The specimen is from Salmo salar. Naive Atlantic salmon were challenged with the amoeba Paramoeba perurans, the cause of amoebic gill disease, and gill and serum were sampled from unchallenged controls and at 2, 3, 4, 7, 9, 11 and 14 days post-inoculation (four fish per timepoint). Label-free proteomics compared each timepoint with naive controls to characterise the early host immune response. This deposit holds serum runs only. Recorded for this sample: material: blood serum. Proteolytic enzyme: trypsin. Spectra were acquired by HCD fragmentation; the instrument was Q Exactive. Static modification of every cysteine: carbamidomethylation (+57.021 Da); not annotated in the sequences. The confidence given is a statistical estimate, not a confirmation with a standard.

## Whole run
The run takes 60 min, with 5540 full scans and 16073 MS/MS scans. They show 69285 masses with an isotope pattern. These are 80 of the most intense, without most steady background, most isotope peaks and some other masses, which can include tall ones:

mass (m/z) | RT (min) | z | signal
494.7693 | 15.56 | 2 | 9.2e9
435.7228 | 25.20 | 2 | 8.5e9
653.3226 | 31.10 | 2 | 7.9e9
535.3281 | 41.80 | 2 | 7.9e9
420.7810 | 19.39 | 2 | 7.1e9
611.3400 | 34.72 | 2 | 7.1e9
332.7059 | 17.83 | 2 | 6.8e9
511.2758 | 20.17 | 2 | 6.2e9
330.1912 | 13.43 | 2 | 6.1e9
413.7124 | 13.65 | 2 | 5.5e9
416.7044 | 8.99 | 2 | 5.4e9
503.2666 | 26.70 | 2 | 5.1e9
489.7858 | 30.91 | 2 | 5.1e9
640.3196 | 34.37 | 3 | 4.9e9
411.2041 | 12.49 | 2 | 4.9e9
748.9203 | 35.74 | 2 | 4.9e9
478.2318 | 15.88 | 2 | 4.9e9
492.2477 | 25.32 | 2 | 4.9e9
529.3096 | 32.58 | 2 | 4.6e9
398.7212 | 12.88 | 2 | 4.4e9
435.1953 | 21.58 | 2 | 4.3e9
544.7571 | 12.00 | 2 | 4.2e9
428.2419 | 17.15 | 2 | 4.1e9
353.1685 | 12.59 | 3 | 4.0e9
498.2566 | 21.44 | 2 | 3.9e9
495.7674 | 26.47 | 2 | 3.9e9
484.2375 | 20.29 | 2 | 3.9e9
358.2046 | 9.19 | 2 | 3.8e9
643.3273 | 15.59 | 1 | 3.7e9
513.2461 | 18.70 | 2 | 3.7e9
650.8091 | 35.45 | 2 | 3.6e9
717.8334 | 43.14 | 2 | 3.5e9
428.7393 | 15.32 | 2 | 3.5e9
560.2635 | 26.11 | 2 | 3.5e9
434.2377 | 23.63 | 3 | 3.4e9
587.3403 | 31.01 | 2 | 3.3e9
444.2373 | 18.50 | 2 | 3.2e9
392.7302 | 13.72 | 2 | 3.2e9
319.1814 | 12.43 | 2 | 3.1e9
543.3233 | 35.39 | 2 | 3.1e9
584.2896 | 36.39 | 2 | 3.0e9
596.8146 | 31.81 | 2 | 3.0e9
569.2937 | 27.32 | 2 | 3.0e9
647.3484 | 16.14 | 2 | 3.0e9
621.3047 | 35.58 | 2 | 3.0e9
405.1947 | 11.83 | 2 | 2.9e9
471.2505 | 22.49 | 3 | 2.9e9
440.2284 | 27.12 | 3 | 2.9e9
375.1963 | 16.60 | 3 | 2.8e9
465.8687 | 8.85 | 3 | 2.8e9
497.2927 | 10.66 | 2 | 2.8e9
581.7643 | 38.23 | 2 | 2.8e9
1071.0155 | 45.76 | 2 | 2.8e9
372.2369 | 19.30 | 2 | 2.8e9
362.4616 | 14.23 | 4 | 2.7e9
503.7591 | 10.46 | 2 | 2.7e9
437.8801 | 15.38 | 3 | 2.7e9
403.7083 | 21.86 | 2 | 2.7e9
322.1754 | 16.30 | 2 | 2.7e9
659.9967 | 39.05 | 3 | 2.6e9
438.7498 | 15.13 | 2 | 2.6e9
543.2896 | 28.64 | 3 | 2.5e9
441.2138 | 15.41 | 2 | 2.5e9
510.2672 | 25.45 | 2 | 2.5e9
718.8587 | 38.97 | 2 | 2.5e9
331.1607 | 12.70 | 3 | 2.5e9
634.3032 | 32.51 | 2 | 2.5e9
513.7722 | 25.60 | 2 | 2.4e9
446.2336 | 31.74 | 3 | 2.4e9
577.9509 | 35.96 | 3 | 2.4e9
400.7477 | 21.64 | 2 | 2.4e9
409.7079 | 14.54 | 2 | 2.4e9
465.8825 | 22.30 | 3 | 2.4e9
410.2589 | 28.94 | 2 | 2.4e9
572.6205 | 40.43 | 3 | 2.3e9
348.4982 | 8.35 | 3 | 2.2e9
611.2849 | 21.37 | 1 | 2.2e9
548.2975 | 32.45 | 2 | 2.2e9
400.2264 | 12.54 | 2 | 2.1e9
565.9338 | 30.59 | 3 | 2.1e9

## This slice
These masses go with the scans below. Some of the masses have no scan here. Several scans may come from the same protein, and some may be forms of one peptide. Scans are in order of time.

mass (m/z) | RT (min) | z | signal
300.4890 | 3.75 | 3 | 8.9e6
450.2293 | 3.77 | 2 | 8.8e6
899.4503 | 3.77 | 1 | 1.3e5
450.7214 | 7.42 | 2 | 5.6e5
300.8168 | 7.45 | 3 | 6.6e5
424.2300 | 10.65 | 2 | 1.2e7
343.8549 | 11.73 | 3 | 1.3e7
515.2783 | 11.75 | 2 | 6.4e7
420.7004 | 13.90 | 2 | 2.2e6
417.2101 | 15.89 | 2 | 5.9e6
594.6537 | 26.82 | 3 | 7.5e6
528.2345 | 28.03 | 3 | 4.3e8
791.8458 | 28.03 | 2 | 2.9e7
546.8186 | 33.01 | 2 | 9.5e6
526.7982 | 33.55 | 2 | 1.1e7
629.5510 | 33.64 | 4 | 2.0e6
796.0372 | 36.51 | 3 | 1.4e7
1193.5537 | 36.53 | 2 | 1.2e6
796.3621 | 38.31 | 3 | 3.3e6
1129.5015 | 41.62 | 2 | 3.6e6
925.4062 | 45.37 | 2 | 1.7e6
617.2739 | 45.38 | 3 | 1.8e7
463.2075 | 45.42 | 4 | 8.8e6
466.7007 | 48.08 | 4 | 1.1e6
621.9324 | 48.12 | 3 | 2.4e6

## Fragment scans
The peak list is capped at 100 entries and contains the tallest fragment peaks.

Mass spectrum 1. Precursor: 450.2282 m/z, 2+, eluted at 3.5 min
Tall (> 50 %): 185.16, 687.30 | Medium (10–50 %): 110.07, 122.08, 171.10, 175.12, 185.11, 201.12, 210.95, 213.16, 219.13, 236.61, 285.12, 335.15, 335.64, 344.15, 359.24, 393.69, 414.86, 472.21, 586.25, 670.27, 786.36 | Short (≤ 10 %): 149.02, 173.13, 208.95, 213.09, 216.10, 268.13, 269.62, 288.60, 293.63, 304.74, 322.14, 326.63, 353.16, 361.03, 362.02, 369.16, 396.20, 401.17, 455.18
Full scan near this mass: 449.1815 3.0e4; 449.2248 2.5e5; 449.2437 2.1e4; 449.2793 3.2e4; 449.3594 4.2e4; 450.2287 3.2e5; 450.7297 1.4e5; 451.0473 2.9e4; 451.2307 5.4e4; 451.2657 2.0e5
Best hit: LVTNHCR
Probability correct: 0.99
Close rivals: none close
Identified fragments: 110.07 -> Imm-H | 173.13 -> internal-VT-CO | 175.12 -> y1 | 185.16 -> a2 | 201.12 -> internal-VT | 213.16 -> b2 | 216.10 -> internal-TN | 285.12 -> y4-NH3 2+ | 293.63 -> y4 2+ | 335.15 -> y2 | 335.64 -> y5-NH3 2+ | 344.15 -> y5 2+ | 353.16 -> internal-TNH | 393.69 -> y6 2+ | 455.18 -> y3-NH3 | 472.21 -> y3 | 586.25 -> y4 | 670.27 -> y5-NH3 | 687.30 -> y5 | 786.36 -> y6

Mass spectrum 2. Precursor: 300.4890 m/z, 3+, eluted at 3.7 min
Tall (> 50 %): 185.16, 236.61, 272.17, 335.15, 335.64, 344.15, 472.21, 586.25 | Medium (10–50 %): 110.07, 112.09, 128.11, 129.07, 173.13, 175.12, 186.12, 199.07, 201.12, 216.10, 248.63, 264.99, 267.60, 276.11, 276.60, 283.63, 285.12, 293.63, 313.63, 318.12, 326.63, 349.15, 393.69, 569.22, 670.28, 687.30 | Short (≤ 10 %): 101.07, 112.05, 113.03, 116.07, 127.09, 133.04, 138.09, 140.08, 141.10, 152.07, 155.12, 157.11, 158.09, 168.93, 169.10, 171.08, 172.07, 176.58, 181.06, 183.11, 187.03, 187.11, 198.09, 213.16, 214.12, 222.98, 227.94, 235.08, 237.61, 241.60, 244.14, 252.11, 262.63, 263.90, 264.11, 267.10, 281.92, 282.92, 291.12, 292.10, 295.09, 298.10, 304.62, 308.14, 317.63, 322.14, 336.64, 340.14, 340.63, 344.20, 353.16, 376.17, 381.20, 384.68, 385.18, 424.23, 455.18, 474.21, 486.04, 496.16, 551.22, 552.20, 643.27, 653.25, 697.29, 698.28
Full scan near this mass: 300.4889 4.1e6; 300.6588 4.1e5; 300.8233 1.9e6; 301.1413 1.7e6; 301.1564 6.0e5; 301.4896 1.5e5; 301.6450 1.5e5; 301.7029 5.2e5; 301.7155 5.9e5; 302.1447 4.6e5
Same neutral mass as scan 1, at another charge and at about the same time. Recurring here: scan 1's y1, y2, y3, y4, y4 2+, y5, y5 2+ and y6 2+.
Best hit: LVTNHCR
Probability correct: 0.99
Close rivals: none close
Identified fragments: 110.07 -> Imm-H | 112.09 -> Imm-R-NH3 | 133.04 -> Imm-C(cam) | 157.11 -> y1-H2O | 158.09 -> y1-NH3 | 173.13 -> internal-VT-CO | 175.12 -> y1 | 183.11 -> internal-VT-H2O | 185.16 -> a2 | 198.09 -> internal-TN-H2O | 201.12 -> internal-VT | 213.16 -> b2 | 216.10 -> internal-TN | 236.61 -> y3 2+ | 252.11 -> internal-NH | 285.12 -> y4-NH3 2+ | 293.63 -> y4 2+ | 298.10 -> internal-HC | 318.12 -> y2-NH3 | 335.15 -> y2 | 335.64 -> y5-NH3 2+ | 344.15 -> y5 2+ | 353.16 -> internal-TNH | 384.68 -> y6-H2O 2+ | 385.18 -> y6-NH3 2+ | 393.69 -> y6 2+ | 455.18 -> y3-NH3 | 472.21 -> y3 | 569.22 -> y4-NH3 | 586.25 -> y4 | 670.28 -> y5-NH3 | 687.30 -> y5

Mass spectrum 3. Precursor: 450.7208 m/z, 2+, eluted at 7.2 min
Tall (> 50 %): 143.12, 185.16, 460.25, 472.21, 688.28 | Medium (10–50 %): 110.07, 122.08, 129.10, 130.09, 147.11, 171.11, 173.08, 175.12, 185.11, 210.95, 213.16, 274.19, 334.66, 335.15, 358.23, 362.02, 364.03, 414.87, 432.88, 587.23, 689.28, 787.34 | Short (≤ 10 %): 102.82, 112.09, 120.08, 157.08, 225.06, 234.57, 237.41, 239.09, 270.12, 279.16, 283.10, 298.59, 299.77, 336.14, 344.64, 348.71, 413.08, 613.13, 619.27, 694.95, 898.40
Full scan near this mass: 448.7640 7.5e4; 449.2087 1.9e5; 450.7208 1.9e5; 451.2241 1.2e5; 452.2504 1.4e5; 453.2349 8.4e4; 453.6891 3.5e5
Against scan 2, the neutral mass is about 0.98 Da heavier. Recurring here: scan 2's b2, y1, y2 and y3. Moved by the same mass, divided by the ion's charge: scan 2's y4 to 587.23, y5 to 688.28, y5 2+ to 344.64.
Best hit: LVTN(+0.98)HCR
Probability correct: 0.99
Close rivals: none close
Identified fragments: 110.07 -> Imm-H | 112.09 -> Imm-R-NH3 | 175.12 -> y1 | 185.16 -> a2 | 213.16 -> b2 | 335.15 -> y2 | 336.14 -> y5-NH3 2+ | 344.64 -> y5 2+ | 472.21 -> y3 | 587.23 -> y4 | 688.28 -> y5 | 787.34 -> y6

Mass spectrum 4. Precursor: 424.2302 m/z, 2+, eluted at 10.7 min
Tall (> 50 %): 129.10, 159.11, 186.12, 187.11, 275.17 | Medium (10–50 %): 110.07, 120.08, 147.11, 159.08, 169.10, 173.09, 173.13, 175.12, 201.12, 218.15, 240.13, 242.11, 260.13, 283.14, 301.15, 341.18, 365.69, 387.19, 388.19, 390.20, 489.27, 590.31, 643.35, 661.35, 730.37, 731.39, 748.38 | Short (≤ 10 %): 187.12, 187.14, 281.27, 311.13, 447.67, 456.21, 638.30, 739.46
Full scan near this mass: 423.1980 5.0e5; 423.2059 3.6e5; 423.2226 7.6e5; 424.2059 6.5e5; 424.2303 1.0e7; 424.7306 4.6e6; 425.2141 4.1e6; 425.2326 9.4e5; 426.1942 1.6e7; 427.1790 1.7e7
Best hit: VSATVDGKA
Probability correct: 0.99
Close rivals: none close
Identified fragments: 159.08 -> internal-SA | 159.11 -> a2 | 169.10 -> b2-H2O | 173.09 -> internal-AT | 186.12 -> internal-GK | 187.11 -> b2 | 201.12 -> y2-NH3 | 218.15 -> y2 | 240.13 -> b3-H2O | 242.11 -> internal-SAT-H2O | 260.13 -> internal-SAT | 275.17 -> y3 | 301.15 -> internal-DGK | 341.18 -> b4-H2O | 365.69 -> y8-H2O 2+ | 387.19 -> internal-ATVD | 390.20 -> y4 | 489.27 -> y5 | 590.31 -> y6 | 643.35 -> y7-H2O | 661.35 -> y7 | 730.37 -> y8-H2O | 748.38 -> y8

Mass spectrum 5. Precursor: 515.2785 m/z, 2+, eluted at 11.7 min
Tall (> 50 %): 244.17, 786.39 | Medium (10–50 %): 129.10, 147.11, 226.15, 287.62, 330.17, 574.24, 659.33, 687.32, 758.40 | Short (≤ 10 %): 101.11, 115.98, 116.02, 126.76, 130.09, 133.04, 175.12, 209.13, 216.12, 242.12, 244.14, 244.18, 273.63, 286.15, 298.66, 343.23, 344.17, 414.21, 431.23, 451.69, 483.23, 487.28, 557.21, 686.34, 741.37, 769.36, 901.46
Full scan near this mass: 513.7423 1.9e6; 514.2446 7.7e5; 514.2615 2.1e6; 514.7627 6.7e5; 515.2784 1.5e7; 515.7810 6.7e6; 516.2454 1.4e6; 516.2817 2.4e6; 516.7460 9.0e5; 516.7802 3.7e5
Best hit: REQCIVPK
Probability correct: 0.99
Close rivals: none close
Identified fragments: 101.11 -> Imm-K | 129.10 -> y1-H2O | 130.09 -> y1-NH3 | 133.04 -> Imm-C(cam) | 147.11 -> y1 | 226.15 -> y2-H2O | 244.17 -> y2 | 286.15 -> b2 | 287.62 -> b4 2+ | 343.23 -> y3 | 344.17 -> b5 2+ | 414.21 -> b3 | 557.21 -> b4-NH3 | 574.24 -> b4 | 659.33 -> a5 | 687.32 -> b5 | 758.40 -> a6 | 769.36 -> b6-NH3 | 786.39 -> b6

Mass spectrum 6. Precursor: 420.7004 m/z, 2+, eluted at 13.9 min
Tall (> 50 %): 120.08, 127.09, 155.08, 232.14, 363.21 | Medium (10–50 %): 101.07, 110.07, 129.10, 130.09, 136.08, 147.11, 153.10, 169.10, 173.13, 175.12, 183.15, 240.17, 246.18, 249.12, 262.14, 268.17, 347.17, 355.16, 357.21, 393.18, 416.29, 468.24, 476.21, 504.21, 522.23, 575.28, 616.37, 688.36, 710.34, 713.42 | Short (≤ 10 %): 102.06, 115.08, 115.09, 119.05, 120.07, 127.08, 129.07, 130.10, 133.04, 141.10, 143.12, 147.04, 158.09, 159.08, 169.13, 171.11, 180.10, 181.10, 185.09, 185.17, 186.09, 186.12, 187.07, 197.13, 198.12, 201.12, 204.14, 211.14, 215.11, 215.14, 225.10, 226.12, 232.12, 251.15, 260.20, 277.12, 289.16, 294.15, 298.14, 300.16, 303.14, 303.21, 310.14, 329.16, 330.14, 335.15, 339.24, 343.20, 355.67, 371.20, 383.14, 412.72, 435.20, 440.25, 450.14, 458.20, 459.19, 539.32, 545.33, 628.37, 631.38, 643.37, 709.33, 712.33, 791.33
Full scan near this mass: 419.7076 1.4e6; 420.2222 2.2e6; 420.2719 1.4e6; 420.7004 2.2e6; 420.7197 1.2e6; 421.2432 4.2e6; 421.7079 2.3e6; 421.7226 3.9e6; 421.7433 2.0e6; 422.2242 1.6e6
Best hit: QHVQ(+0.98)DGR
Probability correct: 0.99
Close rivals: none close
Identified fragments: 101.07 -> a1 | 110.07 -> Imm-H | 158.09 -> y1-NH3 | 175.12 -> y1 | 215.11 -> y2-NH3 | 232.14 -> y2 | 329.16 -> y3-H2O | 330.14 -> y3-NH3 | 347.17 -> y3 | 458.20 -> y4-H2O | 459.19 -> y4-NH3 | 476.21 -> y4 | 575.28 -> y5

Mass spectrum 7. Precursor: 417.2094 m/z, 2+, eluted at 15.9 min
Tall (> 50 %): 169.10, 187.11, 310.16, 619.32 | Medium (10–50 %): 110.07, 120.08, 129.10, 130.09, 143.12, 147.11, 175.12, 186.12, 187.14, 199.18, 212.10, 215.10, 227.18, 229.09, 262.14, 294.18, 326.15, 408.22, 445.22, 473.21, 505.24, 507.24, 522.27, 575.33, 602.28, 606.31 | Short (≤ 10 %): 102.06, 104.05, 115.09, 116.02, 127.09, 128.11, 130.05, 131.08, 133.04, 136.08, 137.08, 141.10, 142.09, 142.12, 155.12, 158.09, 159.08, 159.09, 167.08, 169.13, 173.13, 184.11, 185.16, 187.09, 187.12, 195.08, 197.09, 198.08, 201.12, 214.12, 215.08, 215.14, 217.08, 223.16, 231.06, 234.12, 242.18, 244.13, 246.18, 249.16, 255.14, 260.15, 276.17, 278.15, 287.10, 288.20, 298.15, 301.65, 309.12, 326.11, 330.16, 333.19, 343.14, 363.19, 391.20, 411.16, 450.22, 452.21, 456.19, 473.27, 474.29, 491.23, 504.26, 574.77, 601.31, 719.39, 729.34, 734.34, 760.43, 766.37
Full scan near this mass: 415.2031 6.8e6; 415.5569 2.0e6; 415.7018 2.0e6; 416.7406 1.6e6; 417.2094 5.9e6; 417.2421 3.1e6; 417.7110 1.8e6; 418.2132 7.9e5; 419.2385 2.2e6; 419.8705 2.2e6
Best hit: VDPNNFK
Probability correct: 0.99
Close rivals: none close
Identified fragments: 120.08 -> Imm-F | 129.10 -> y1-H2O | 130.09 -> y1-NH3 | 147.11 -> y1 | 187.11 -> a2 | 197.09 -> b2-H2O | 215.10 -> b2 | 276.17 -> y2-H2O | 294.18 -> y2 | 301.65 -> y5-NH3 2+ | 310.16 -> y5 2+ | 326.15 -> internal-PNN | 391.20 -> y3-NH3 | 408.22 -> y3 | 473.21 -> internal-PNNF | 504.26 -> y4-H2O | 505.24 -> y4-NH3 | 522.27 -> y4 | 619.32 -> y5 | 734.34 -> y6

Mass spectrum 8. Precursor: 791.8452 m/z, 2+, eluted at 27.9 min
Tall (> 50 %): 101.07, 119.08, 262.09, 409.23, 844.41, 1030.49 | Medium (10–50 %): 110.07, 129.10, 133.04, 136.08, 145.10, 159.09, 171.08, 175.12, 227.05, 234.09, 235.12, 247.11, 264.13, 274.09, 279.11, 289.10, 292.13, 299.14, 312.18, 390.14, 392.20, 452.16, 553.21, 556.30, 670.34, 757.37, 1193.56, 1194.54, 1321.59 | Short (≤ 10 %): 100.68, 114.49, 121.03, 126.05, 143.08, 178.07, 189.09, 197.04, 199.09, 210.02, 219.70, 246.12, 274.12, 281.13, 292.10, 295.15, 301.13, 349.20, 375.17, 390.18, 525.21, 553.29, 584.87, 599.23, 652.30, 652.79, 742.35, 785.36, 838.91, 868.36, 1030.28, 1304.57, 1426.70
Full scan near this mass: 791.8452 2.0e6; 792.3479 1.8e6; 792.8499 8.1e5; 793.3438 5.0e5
Best hit: TCQYWSSNFPHR
Probability correct: 0.99
Close rivals: none close
Identified fragments: 101.07 -> Imm-Q | 110.07 -> Imm-H | 133.04 -> Imm-C(cam) | 136.08 -> Imm-Y | 159.09 -> Imm-W | 175.12 -> y1 | 234.09 -> a2 | 235.12 -> internal-PH | 246.12 -> internal-WS-CO | 262.09 -> b2 | 264.13 -> internal-QY-CO | 274.12 -> internal-WS | 289.10 -> internal-CQ | 292.13 -> internal-QY | 295.15 -> y2-NH3 | 312.18 -> y2 | 390.14 -> b3 | 392.20 -> y3-NH3 | 409.23 -> y3 | 452.16 -> internal-CQY | 525.21 -> a4 | 553.21 -> b4 | 556.30 -> y4 | 652.30 -> y10-H2O 2+ | 652.79 -> y10-NH3 2+ | 670.34 -> y5 | 757.37 -> y6 | 844.41 -> y7 | 1030.49 -> y8 | 1193.56 -> y9 | 1304.57 -> y10-NH3 | 1321.59 -> y10

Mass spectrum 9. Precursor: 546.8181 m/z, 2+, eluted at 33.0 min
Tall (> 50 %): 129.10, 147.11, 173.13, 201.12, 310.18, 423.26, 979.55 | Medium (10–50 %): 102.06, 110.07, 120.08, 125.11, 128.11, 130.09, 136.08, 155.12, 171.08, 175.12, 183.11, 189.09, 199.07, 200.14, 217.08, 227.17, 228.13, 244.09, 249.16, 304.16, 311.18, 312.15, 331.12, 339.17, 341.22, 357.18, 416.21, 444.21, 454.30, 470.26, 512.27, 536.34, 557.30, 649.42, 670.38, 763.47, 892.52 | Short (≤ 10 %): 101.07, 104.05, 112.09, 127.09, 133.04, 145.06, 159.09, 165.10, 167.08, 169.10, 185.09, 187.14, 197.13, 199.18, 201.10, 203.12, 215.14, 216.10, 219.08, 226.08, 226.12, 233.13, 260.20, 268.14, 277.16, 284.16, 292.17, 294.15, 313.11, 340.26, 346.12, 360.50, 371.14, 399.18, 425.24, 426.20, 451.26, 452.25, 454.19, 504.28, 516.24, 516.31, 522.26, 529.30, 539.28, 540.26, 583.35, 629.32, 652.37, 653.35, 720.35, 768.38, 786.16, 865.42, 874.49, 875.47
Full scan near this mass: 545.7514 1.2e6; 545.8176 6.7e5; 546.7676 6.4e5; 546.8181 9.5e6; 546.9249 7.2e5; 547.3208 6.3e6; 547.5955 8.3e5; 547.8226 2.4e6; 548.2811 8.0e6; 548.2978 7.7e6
Best hit: LSENIILYK
Probability correct: 0.99
Close rivals: none close
Identified fragments: 102.06 -> Imm-E | 129.10 -> y1-H2O | 130.09 -> y1-NH3 | 136.08 -> Imm-Y | 147.11 -> y1 | 173.13 -> a2 | 183.11 -> b2-H2O | 189.09 -> internal-SE-CO | 199.07 -> internal-SE-H2O | 199.18 -> internal-II-CO | 200.14 -> internal-NI-CO | 201.12 -> b2 | 216.10 -> internal-EN-CO | 217.08 -> internal-SE | 226.08 -> internal-EN-H2O | 227.17 -> internal-II | 228.13 -> internal-NI | 244.09 -> internal-EN | 249.16 -> internal-LY-CO | 277.16 -> internal-LY | 292.17 -> y2-H2O | 310.18 -> y2 | 312.15 -> b3-H2O | 313.11 -> internal-SEN-H2O | 331.12 -> internal-SEN | 339.17 -> internal-ENI-H2O | 340.26 -> internal-IIL | 341.22 -> internal-NII | 357.18 -> internal-ENI | 416.21 -> a4 | 423.26 -> y3 | 426.20 -> b4-H2O | 444.21 -> b4 | 454.30 -> internal-NIIL | 470.26 -> internal-ENII | 529.30 -> a5 | 536.34 -> y4 | 539.28 -> b5-H2O | 540.26 -> b5-NH3 | 557.30 -> b5 | 649.42 -> y5 | 652.37 -> b6-H2O | 653.35 -> b6-NH3 | 670.38 -> b6 | 763.47 -> y6 | 892.52 -> y7 | 979.55 -> y8

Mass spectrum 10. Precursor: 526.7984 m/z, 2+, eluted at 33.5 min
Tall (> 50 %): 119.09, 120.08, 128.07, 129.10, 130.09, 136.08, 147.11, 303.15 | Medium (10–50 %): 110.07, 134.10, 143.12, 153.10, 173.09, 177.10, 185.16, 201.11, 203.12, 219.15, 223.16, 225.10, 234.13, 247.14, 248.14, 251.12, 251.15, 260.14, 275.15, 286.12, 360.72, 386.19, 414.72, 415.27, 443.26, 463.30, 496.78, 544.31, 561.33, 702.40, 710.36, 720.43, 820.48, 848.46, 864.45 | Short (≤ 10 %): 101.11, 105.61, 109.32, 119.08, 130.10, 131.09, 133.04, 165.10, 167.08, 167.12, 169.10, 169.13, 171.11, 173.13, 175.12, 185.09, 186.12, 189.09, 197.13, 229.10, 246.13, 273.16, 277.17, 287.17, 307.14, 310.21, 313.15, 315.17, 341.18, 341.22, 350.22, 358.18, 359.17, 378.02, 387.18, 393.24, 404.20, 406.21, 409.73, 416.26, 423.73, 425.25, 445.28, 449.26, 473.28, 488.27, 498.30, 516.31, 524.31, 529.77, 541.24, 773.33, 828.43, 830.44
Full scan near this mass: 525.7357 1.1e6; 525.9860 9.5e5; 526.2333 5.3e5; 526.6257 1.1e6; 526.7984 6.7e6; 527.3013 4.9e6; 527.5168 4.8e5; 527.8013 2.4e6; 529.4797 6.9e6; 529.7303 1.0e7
Best hit: unidentified

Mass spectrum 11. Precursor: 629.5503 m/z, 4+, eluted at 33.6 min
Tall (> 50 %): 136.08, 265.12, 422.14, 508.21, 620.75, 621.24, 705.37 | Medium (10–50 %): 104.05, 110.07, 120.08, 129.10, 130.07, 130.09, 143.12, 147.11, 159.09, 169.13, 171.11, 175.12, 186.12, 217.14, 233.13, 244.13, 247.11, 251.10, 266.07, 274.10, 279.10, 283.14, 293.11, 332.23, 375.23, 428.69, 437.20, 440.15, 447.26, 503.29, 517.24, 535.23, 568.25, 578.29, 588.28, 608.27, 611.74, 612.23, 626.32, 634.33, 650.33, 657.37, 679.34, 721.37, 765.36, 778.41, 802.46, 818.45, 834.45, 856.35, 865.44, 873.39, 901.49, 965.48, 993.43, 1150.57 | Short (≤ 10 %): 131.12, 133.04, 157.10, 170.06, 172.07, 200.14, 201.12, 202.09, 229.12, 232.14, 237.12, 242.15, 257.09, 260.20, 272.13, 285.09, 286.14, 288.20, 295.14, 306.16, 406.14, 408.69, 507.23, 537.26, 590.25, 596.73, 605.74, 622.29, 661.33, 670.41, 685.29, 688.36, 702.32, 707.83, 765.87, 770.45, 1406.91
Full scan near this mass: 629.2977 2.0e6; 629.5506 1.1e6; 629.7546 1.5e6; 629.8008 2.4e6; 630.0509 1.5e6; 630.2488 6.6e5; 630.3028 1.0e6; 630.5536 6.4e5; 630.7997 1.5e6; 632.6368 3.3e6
Best hit: KDCLANNGLDYTGDLSVTMN(+0.98)GKK
Probability correct: 0.99
Close rivals: none close
Identified fragments: 104.05 -> Imm-M | 129.10 -> y1-H2O | 130.09 -> y1-NH3 | 133.04 -> Imm-C(cam) | 136.08 -> Imm-Y | 147.11 -> y1 | 244.13 -> b2 | 274.10 -> internal-TGD | 286.14 -> internal-GLD | 332.23 -> y3 | 408.69 -> b7 2+ | 428.69 -> b8-NH3 2+ | 437.20 -> b8 2+ | 447.26 -> y4 | 517.24 -> b4 | 578.29 -> y5 | 588.28 -> b5 | 626.32 -> y12 2+ | 661.33 -> y6-H2O | 679.34 -> y6 | 685.29 -> b6-NH3 | 702.32 -> b6 | 707.83 -> y13 2+ | 765.36 -> y14 2+ | 778.41 -> y7 | 856.35 -> b8-NH3 | 865.44 -> y8 | 873.39 -> b8 | 1150.57 -> y11

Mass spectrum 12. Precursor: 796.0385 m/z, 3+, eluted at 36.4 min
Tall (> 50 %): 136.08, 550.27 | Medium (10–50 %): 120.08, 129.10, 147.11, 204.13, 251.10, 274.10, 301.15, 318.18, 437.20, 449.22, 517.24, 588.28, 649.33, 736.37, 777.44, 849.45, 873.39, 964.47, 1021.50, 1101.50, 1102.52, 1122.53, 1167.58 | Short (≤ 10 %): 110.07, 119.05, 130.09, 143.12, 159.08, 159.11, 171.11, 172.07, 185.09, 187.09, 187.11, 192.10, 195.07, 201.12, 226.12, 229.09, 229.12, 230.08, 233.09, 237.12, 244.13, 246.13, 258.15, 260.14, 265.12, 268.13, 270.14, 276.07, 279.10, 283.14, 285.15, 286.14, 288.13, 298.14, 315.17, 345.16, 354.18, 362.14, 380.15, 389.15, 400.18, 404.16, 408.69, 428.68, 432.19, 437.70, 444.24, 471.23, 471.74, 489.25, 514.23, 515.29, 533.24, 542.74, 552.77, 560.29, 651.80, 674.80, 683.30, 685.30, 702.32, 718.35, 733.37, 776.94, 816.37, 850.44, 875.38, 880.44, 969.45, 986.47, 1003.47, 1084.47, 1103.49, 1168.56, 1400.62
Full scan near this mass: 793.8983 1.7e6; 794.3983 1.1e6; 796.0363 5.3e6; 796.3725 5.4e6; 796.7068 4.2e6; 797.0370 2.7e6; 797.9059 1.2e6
Relative to scan 11, the neutral mass is about 129.08 Da lighter. The peaks in common include that scan's b2, b4, b5, b6, b7 2+, b8, b8 2+ and y1. Moved by the same mass: that scan's y4 to 318.18 (y3 here), y5 to 449.22 (y4 here), y6 to 550.27 (y5 here), y7 to 649.33 (y6 here), y8 to 736.37 (y7 here).
Best hit: KDCLANNGLDYTGDLSVTMNGK
Probability correct: 0.99
Close rivals: none close
Identified fragments: 129.10 -> y1-H2O | 130.09 -> y1-NH3 | 136.08 -> Imm-Y | 143.12 -> internal-GL-CO | 147.11 -> y1 | 159.08 -> internal-TG | 171.11 -> internal-GL | 172.07 -> internal-NG | 187.11 -> y2-NH3 | 201.12 -> internal-LS | 204.13 -> y2 | 226.12 -> b2-H2O | 229.09 -> internal-NN | 229.12 -> internal-LD | 233.09 -> internal-TM | 237.12 -> internal-YT-CO | 244.13 -> b2 | 251.10 -> internal-DY-CO | 265.12 -> internal-YT | 274.10 -> internal-TGD | 276.07 -> internal-DC | 279.10 -> internal-DY | 285.15 -> internal-NGL | 286.14 -> internal-GLD | 301.15 -> y3-NH3 | 318.18 -> y3 | 362.14 -> internal-DYT-H2O | 380.15 -> internal-DYT | 389.15 -> internal-DCL | 400.18 -> internal-NGLD | 404.16 -> b3 | 408.69 -> b7 2+ | 428.68 -> b8-NH3 2+ | 432.19 -> y4-NH3 | 437.20 -> b8 2+ | 449.22 -> y4 | 489.25 -> a4 | 517.24 -> b4 | 533.24 -> y5-NH3 | 542.74 -> b10-NH3 2+ | 550.27 -> y5 | 552.77 -> y11-H2O 2+ | 560.29 -> a5 | 588.28 -> b5 | 649.33 -> y6 | 674.80 -> b12-NH3 2+ | 683.30 -> b12 2+ | 685.30 -> b6-NH3 | 702.32 -> b6 | 718.35 -> y7-H2O | 736.37 -> y7 | 816.37 -> b7 | 849.45 -> y8 | 873.39 -> b8 | 964.47 -> y9 | 969.45 -> b18 2+ | 986.47 -> b9 | 1003.47 -> y10-H2O | 1021.50 -> y10 | 1084.47 -> b10-NH3 | 1101.50 -> b10 | 1122.53 -> y11 | 1400.62 -> y13

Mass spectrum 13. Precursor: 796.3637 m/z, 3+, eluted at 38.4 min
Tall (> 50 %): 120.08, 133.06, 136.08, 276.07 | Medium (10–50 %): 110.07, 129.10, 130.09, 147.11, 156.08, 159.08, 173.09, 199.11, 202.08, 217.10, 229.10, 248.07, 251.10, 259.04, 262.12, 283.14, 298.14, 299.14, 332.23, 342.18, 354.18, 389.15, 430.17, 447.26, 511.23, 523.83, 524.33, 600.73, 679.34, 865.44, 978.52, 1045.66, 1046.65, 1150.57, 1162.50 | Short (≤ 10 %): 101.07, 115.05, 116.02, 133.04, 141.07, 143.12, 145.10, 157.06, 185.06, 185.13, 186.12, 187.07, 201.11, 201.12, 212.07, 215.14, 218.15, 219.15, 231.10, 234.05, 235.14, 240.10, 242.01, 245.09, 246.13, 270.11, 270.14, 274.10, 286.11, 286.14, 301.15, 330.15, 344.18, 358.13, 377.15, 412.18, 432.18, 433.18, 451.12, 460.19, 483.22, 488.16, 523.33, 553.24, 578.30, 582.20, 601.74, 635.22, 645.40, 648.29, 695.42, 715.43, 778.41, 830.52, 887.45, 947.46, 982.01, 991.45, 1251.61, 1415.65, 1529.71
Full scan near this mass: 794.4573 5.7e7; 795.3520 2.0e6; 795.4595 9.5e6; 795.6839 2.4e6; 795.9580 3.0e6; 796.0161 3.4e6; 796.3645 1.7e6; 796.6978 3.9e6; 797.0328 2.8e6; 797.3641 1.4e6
Compared with scan 11, the neutral mass is about 128.10 Da lighter. The peaks in common include that scan's y1, y3, y4, y5, y6, y7, y8 and y11. Shifted by that mass: that scan's b4 to 389.15 (b3 here), b5 to 460.19 (b4 here).
Best hit: DCLANNGLDYTGDLSVTMN(+0.98)GKK
Probability correct: 0.99
Close rivals: none close
Identified fragments: 129.10 -> y1-H2O | 130.09 -> y1-NH3 | 133.04 -> Imm-C(cam) | 136.08 -> Imm-Y | 147.11 -> y1 | 248.07 -> a2 | 274.10 -> internal-TGD | 276.07 -> b2 | 286.11 -> internal-NNG | 332.23 -> y3 | 389.15 -> b3 | 447.26 -> y4 | 460.19 -> b4 | 578.30 -> y5 | 679.34 -> y6 | 778.41 -> y7 | 865.44 -> y8 | 978.52 -> y9 | 991.45 -> y19-NH3 2+ | 1150.57 -> y11 | 1251.61 -> y12 | 1529.71 -> y14

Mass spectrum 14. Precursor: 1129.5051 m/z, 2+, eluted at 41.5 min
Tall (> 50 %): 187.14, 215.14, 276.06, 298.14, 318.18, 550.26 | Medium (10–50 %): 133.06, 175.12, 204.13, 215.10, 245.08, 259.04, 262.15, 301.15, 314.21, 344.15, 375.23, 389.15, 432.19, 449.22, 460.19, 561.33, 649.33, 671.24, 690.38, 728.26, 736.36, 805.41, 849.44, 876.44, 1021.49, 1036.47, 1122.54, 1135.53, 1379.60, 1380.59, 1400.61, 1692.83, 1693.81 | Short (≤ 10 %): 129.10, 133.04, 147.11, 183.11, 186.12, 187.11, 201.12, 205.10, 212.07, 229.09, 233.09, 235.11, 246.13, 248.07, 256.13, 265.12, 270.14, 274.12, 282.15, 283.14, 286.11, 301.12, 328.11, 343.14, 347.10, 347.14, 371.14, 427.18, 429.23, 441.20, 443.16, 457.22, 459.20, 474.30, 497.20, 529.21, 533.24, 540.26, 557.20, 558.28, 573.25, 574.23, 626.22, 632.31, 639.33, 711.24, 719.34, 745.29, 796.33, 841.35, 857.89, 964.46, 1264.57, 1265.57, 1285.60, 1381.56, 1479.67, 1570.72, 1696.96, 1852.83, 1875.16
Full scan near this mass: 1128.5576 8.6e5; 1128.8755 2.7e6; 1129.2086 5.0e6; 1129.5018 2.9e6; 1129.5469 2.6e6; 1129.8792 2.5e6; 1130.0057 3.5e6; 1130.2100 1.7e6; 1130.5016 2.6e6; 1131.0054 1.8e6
Relative to scan 12, the neutral mass is about 128.10 Da lighter. The peaks in common include scan 12's y5, y6, y7, y8, y9, y10, y11 and y13. Shifted by that mass: scan 12's b3 to 276.06 (b2 here), b4 to 389.15 (b3 here), b5 to 460.19 (b4 here), b6 to 574.23 (b5 here), b8 to 745.29 (b7 here).
Best hit: DCLANNGLDYTGDLSVTMNGK
Probability correct: 0.99
Close rivals: none close
Identified fragments: 129.10 -> y1-H2O | 133.04 -> Imm-C(cam) | 147.11 -> y1 | 183.11 -> internal-LS-H2O | 186.12 -> y2-H2O | 187.11 -> y2-NH3 | 201.12 -> internal-LS | 204.13 -> y2 | 205.10 -> internal-TM-CO | 229.09 -> internal-NN | 233.09 -> internal-TM | 246.13 -> internal-CL-CO | 248.07 -> a2 | 265.12 -> internal-YT | 274.12 -> internal-CL | 276.06 -> b2 | 286.11 -> internal-NNG | 301.15 -> y3-NH3 | 318.18 -> y3 | 347.14 -> internal-TMN | 371.14 -> b3-H2O | 389.15 -> b3 | 432.19 -> y4-NH3 | 449.22 -> y4 | 460.19 -> b4 | 533.24 -> y5-NH3 | 550.26 -> y5 | 557.20 -> b5-NH3 | 574.23 -> b5 | 632.31 -> y6-NH3 | 649.33 -> y6 | 671.24 -> b6-NH3 | 719.34 -> y7-NH3 | 728.26 -> b7-NH3 | 736.36 -> y7 | 745.29 -> b7 | 841.35 -> b8-NH3 | 849.44 -> y8 | 964.46 -> y9 | 1021.49 -> y10 | 1122.54 -> y11 | 1285.60 -> y12 | 1400.61 -> y13 | 1570.72 -> y15 | 1852.83 -> y18-NH3

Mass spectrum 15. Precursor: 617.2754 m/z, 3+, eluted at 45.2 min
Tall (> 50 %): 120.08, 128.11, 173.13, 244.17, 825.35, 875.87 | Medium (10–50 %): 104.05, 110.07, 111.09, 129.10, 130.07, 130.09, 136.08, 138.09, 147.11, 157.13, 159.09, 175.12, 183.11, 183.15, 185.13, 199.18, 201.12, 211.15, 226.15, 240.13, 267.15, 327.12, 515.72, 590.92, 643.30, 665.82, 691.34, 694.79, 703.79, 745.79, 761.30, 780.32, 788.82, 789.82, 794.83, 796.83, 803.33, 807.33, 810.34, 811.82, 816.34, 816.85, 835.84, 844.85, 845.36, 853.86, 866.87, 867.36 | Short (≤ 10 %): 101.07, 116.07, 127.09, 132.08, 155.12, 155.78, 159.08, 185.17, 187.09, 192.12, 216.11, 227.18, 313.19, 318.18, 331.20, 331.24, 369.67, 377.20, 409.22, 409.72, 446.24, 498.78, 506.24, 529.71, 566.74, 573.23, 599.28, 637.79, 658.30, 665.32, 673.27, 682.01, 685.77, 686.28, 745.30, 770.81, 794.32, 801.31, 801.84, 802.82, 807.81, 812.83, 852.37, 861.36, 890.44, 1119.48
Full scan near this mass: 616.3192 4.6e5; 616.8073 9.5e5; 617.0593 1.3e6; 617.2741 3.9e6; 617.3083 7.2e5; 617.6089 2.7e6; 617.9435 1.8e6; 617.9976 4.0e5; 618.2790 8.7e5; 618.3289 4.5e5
Best hit: VTGWGNLYETWSSSPK and a potassium ion in place of a proton (+37.956 Da), position not fixed by the fragments
Probability correct: 0.90
Close rivals: none close
Identified fragments: 129.10 -> y1-H2O | 130.09 -> y1-NH3 | 136.08 -> Imm-Y | 147.11 -> y1 | 159.09 -> Imm-W | 173.13 -> a2 | 183.11 -> b2-H2O | 201.12 -> b2 | 226.15 -> y2-H2O | 240.13 -> b3-H2O | 244.17 -> y2 | 313.19 -> y3-H2O | 331.20 -> y3 | 691.34 -> y6 | 694.79 -> y12-H2O 2+ | 703.79 -> y12 2+ | 796.83 -> y13 2+ | 816.34 -> y14-H2O 2+ | 816.85 -> y14-NH3 2+ | 825.35 -> y14 2+ | 866.87 -> y15-H2O 2+ | 867.36 -> y15-NH3 2+ | 875.87 -> y15 2+

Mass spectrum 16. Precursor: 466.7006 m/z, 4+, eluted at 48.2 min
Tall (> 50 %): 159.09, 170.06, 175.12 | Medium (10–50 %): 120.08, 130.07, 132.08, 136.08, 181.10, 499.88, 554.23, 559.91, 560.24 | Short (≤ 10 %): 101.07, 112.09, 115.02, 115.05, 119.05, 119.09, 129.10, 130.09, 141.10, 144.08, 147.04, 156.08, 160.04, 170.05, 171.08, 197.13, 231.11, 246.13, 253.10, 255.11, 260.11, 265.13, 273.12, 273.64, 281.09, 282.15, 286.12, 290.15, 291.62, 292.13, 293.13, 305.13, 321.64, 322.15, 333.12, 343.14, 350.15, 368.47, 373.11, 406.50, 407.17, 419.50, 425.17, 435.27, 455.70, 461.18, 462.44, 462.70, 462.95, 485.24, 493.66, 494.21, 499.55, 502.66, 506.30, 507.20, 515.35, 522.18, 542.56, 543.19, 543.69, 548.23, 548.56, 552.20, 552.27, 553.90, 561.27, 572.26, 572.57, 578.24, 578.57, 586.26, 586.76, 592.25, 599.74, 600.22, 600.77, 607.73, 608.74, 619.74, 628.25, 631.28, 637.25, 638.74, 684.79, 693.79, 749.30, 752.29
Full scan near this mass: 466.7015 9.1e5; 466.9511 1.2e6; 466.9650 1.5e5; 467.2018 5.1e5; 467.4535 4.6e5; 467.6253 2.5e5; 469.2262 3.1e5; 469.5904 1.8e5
Best hit: WYQIGIVSWGEGCDR plus a calcium ion in place of two protons (+37.947 Da), site not determined
Probability correct: 0.90
Close rivals: none close
Identified fragments: 101.07 -> Imm-Q | 112.09 -> Imm-R-NH3 | 136.08 -> Imm-Y | 159.09 -> Imm-W | 175.12 -> y1 | 273.12 -> y2-NH3 | 290.15 -> y2 | 322.15 -> a2 | 350.15 -> b2 | 461.18 -> b3-NH3 | 462.44 -> precursor-NH3 4+ | 462.70 -> precursor-NH3 4+ M+1 | 462.95 -> precursor-NH3 4+ M+2 | 493.66 -> y8-H2O 2+ | 502.66 -> y8 2+ | 507.20 -> y4 | 543.19 -> y9-H2O 2+ | 543.69 -> y9-NH3 2+ | 552.20 -> y9 2+ | 599.74 -> y10-H2O 2+ | 600.22 -> y10-NH3 2+ | 608.74 -> y10 2+ | 628.25 -> y11-H2O 2+ | 631.28 -> b5-NH3 | 637.25 -> y11 2+ | 684.79 -> y12-H2O 2+ | 693.79 -> y12 2+ | 749.30 -> y13-NH3 2+

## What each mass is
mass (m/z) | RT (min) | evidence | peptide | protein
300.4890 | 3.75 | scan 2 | LVTNHCR | Prothrombin (A0A1S3KUC3)
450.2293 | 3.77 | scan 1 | LVTNHCR | Prothrombin (A0A1S3KUC3)
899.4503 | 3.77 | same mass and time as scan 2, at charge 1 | LVTNHCR | Prothrombin (A0A1S3KUC3)
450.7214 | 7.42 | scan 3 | LVTN(+0.98)HCR | Prothrombin (A0A1S3KUC3)
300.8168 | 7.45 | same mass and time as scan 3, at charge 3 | LVTN(+0.98)HCR | Prothrombin (A0A1S3KUC3)
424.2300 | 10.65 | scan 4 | VSATVDGKA | Prothrombin (A0A1S3KUC3)
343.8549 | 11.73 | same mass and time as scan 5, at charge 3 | REQCIVPK | Prothrombin (A0A1S3KUC3)
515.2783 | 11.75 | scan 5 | REQCIVPK | Prothrombin (A0A1S3KUC3)
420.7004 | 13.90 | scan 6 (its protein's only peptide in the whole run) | QHVQ(+0.98)DGR | LOW QUALITY PROTEIN: RNA exonuclease 1 homolog (A0A1S3T5Y4) (rests on one peptide)
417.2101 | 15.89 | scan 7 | VDPNNFK | HBA4 (or a close relative)
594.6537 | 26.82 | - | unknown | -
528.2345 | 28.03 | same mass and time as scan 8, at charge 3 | TCQYWSSNFPHR | Prothrombin (A0A1S3KUC3)
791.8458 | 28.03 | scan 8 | TCQYWSSNFPHR | Prothrombin (A0A1S3KUC3)
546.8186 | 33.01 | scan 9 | LSENIILYK | Selenoprotein Pa2 (A0A346RP55)
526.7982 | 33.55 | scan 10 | unknown | -
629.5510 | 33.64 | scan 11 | KDCLANNGLDYTGDLSVTMN(+0.98)GKK | Prothrombin (A0A1S3KUC3)
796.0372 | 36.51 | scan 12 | KDCLANNGLDYTGDLSVTMNGK | Prothrombin (A0A1S3KUC3)
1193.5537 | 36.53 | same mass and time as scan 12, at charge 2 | KDCLANNGLDYTGDLSVTMNGK | Prothrombin (A0A1S3KUC3)
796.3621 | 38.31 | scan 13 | DCLANNGLDYTGDLSVTMN(+0.98)GKK | Prothrombin (A0A1S3KUC3)
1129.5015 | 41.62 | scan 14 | DCLANNGLDYTGDLSVTMNGK | Prothrombin (A0A1S3KUC3)
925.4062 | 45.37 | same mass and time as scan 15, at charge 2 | VTGWGNLYETWSSSPK plus a potassium ion in place of a proton (+37.956 Da), site not determined | Prothrombin (A0A1S3KUC3)
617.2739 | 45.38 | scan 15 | VTGWGNLYETWSSSPK with a potassium ion in place of a proton (+37.956 Da) (unlocalised) | Prothrombin (A0A1S3KUC3)
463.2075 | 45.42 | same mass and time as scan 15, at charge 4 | VTGWGNLYETWSSSPK plus a potassium ion in place of a proton (+37.956 Da), site not determined | Prothrombin (A0A1S3KUC3)
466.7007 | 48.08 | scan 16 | WYQIGIVSWGEGCDR, carrying a calcium ion in place of two protons (+37.947 Da) at an undetermined site | Prothrombin (A0A1S3KUC3)
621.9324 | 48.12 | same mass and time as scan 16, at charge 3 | WYQIGIVSWGEGCDR + a calcium ion in place of two protons (+37.947 Da) (site open) | Prothrombin (A0A1S3KUC3)

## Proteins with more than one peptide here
- Scans 1, 2, 3, 4, 5, 8, 11, 12, 13, 14, 15 and 16: 10 peptides of Prothrombin (LOC106561958, A0A1S3KUC3). These scans cover residues 134-145, 183-190, 200-208, 213-235, 259-265, 498-513 and 578-592 of its 622 residues.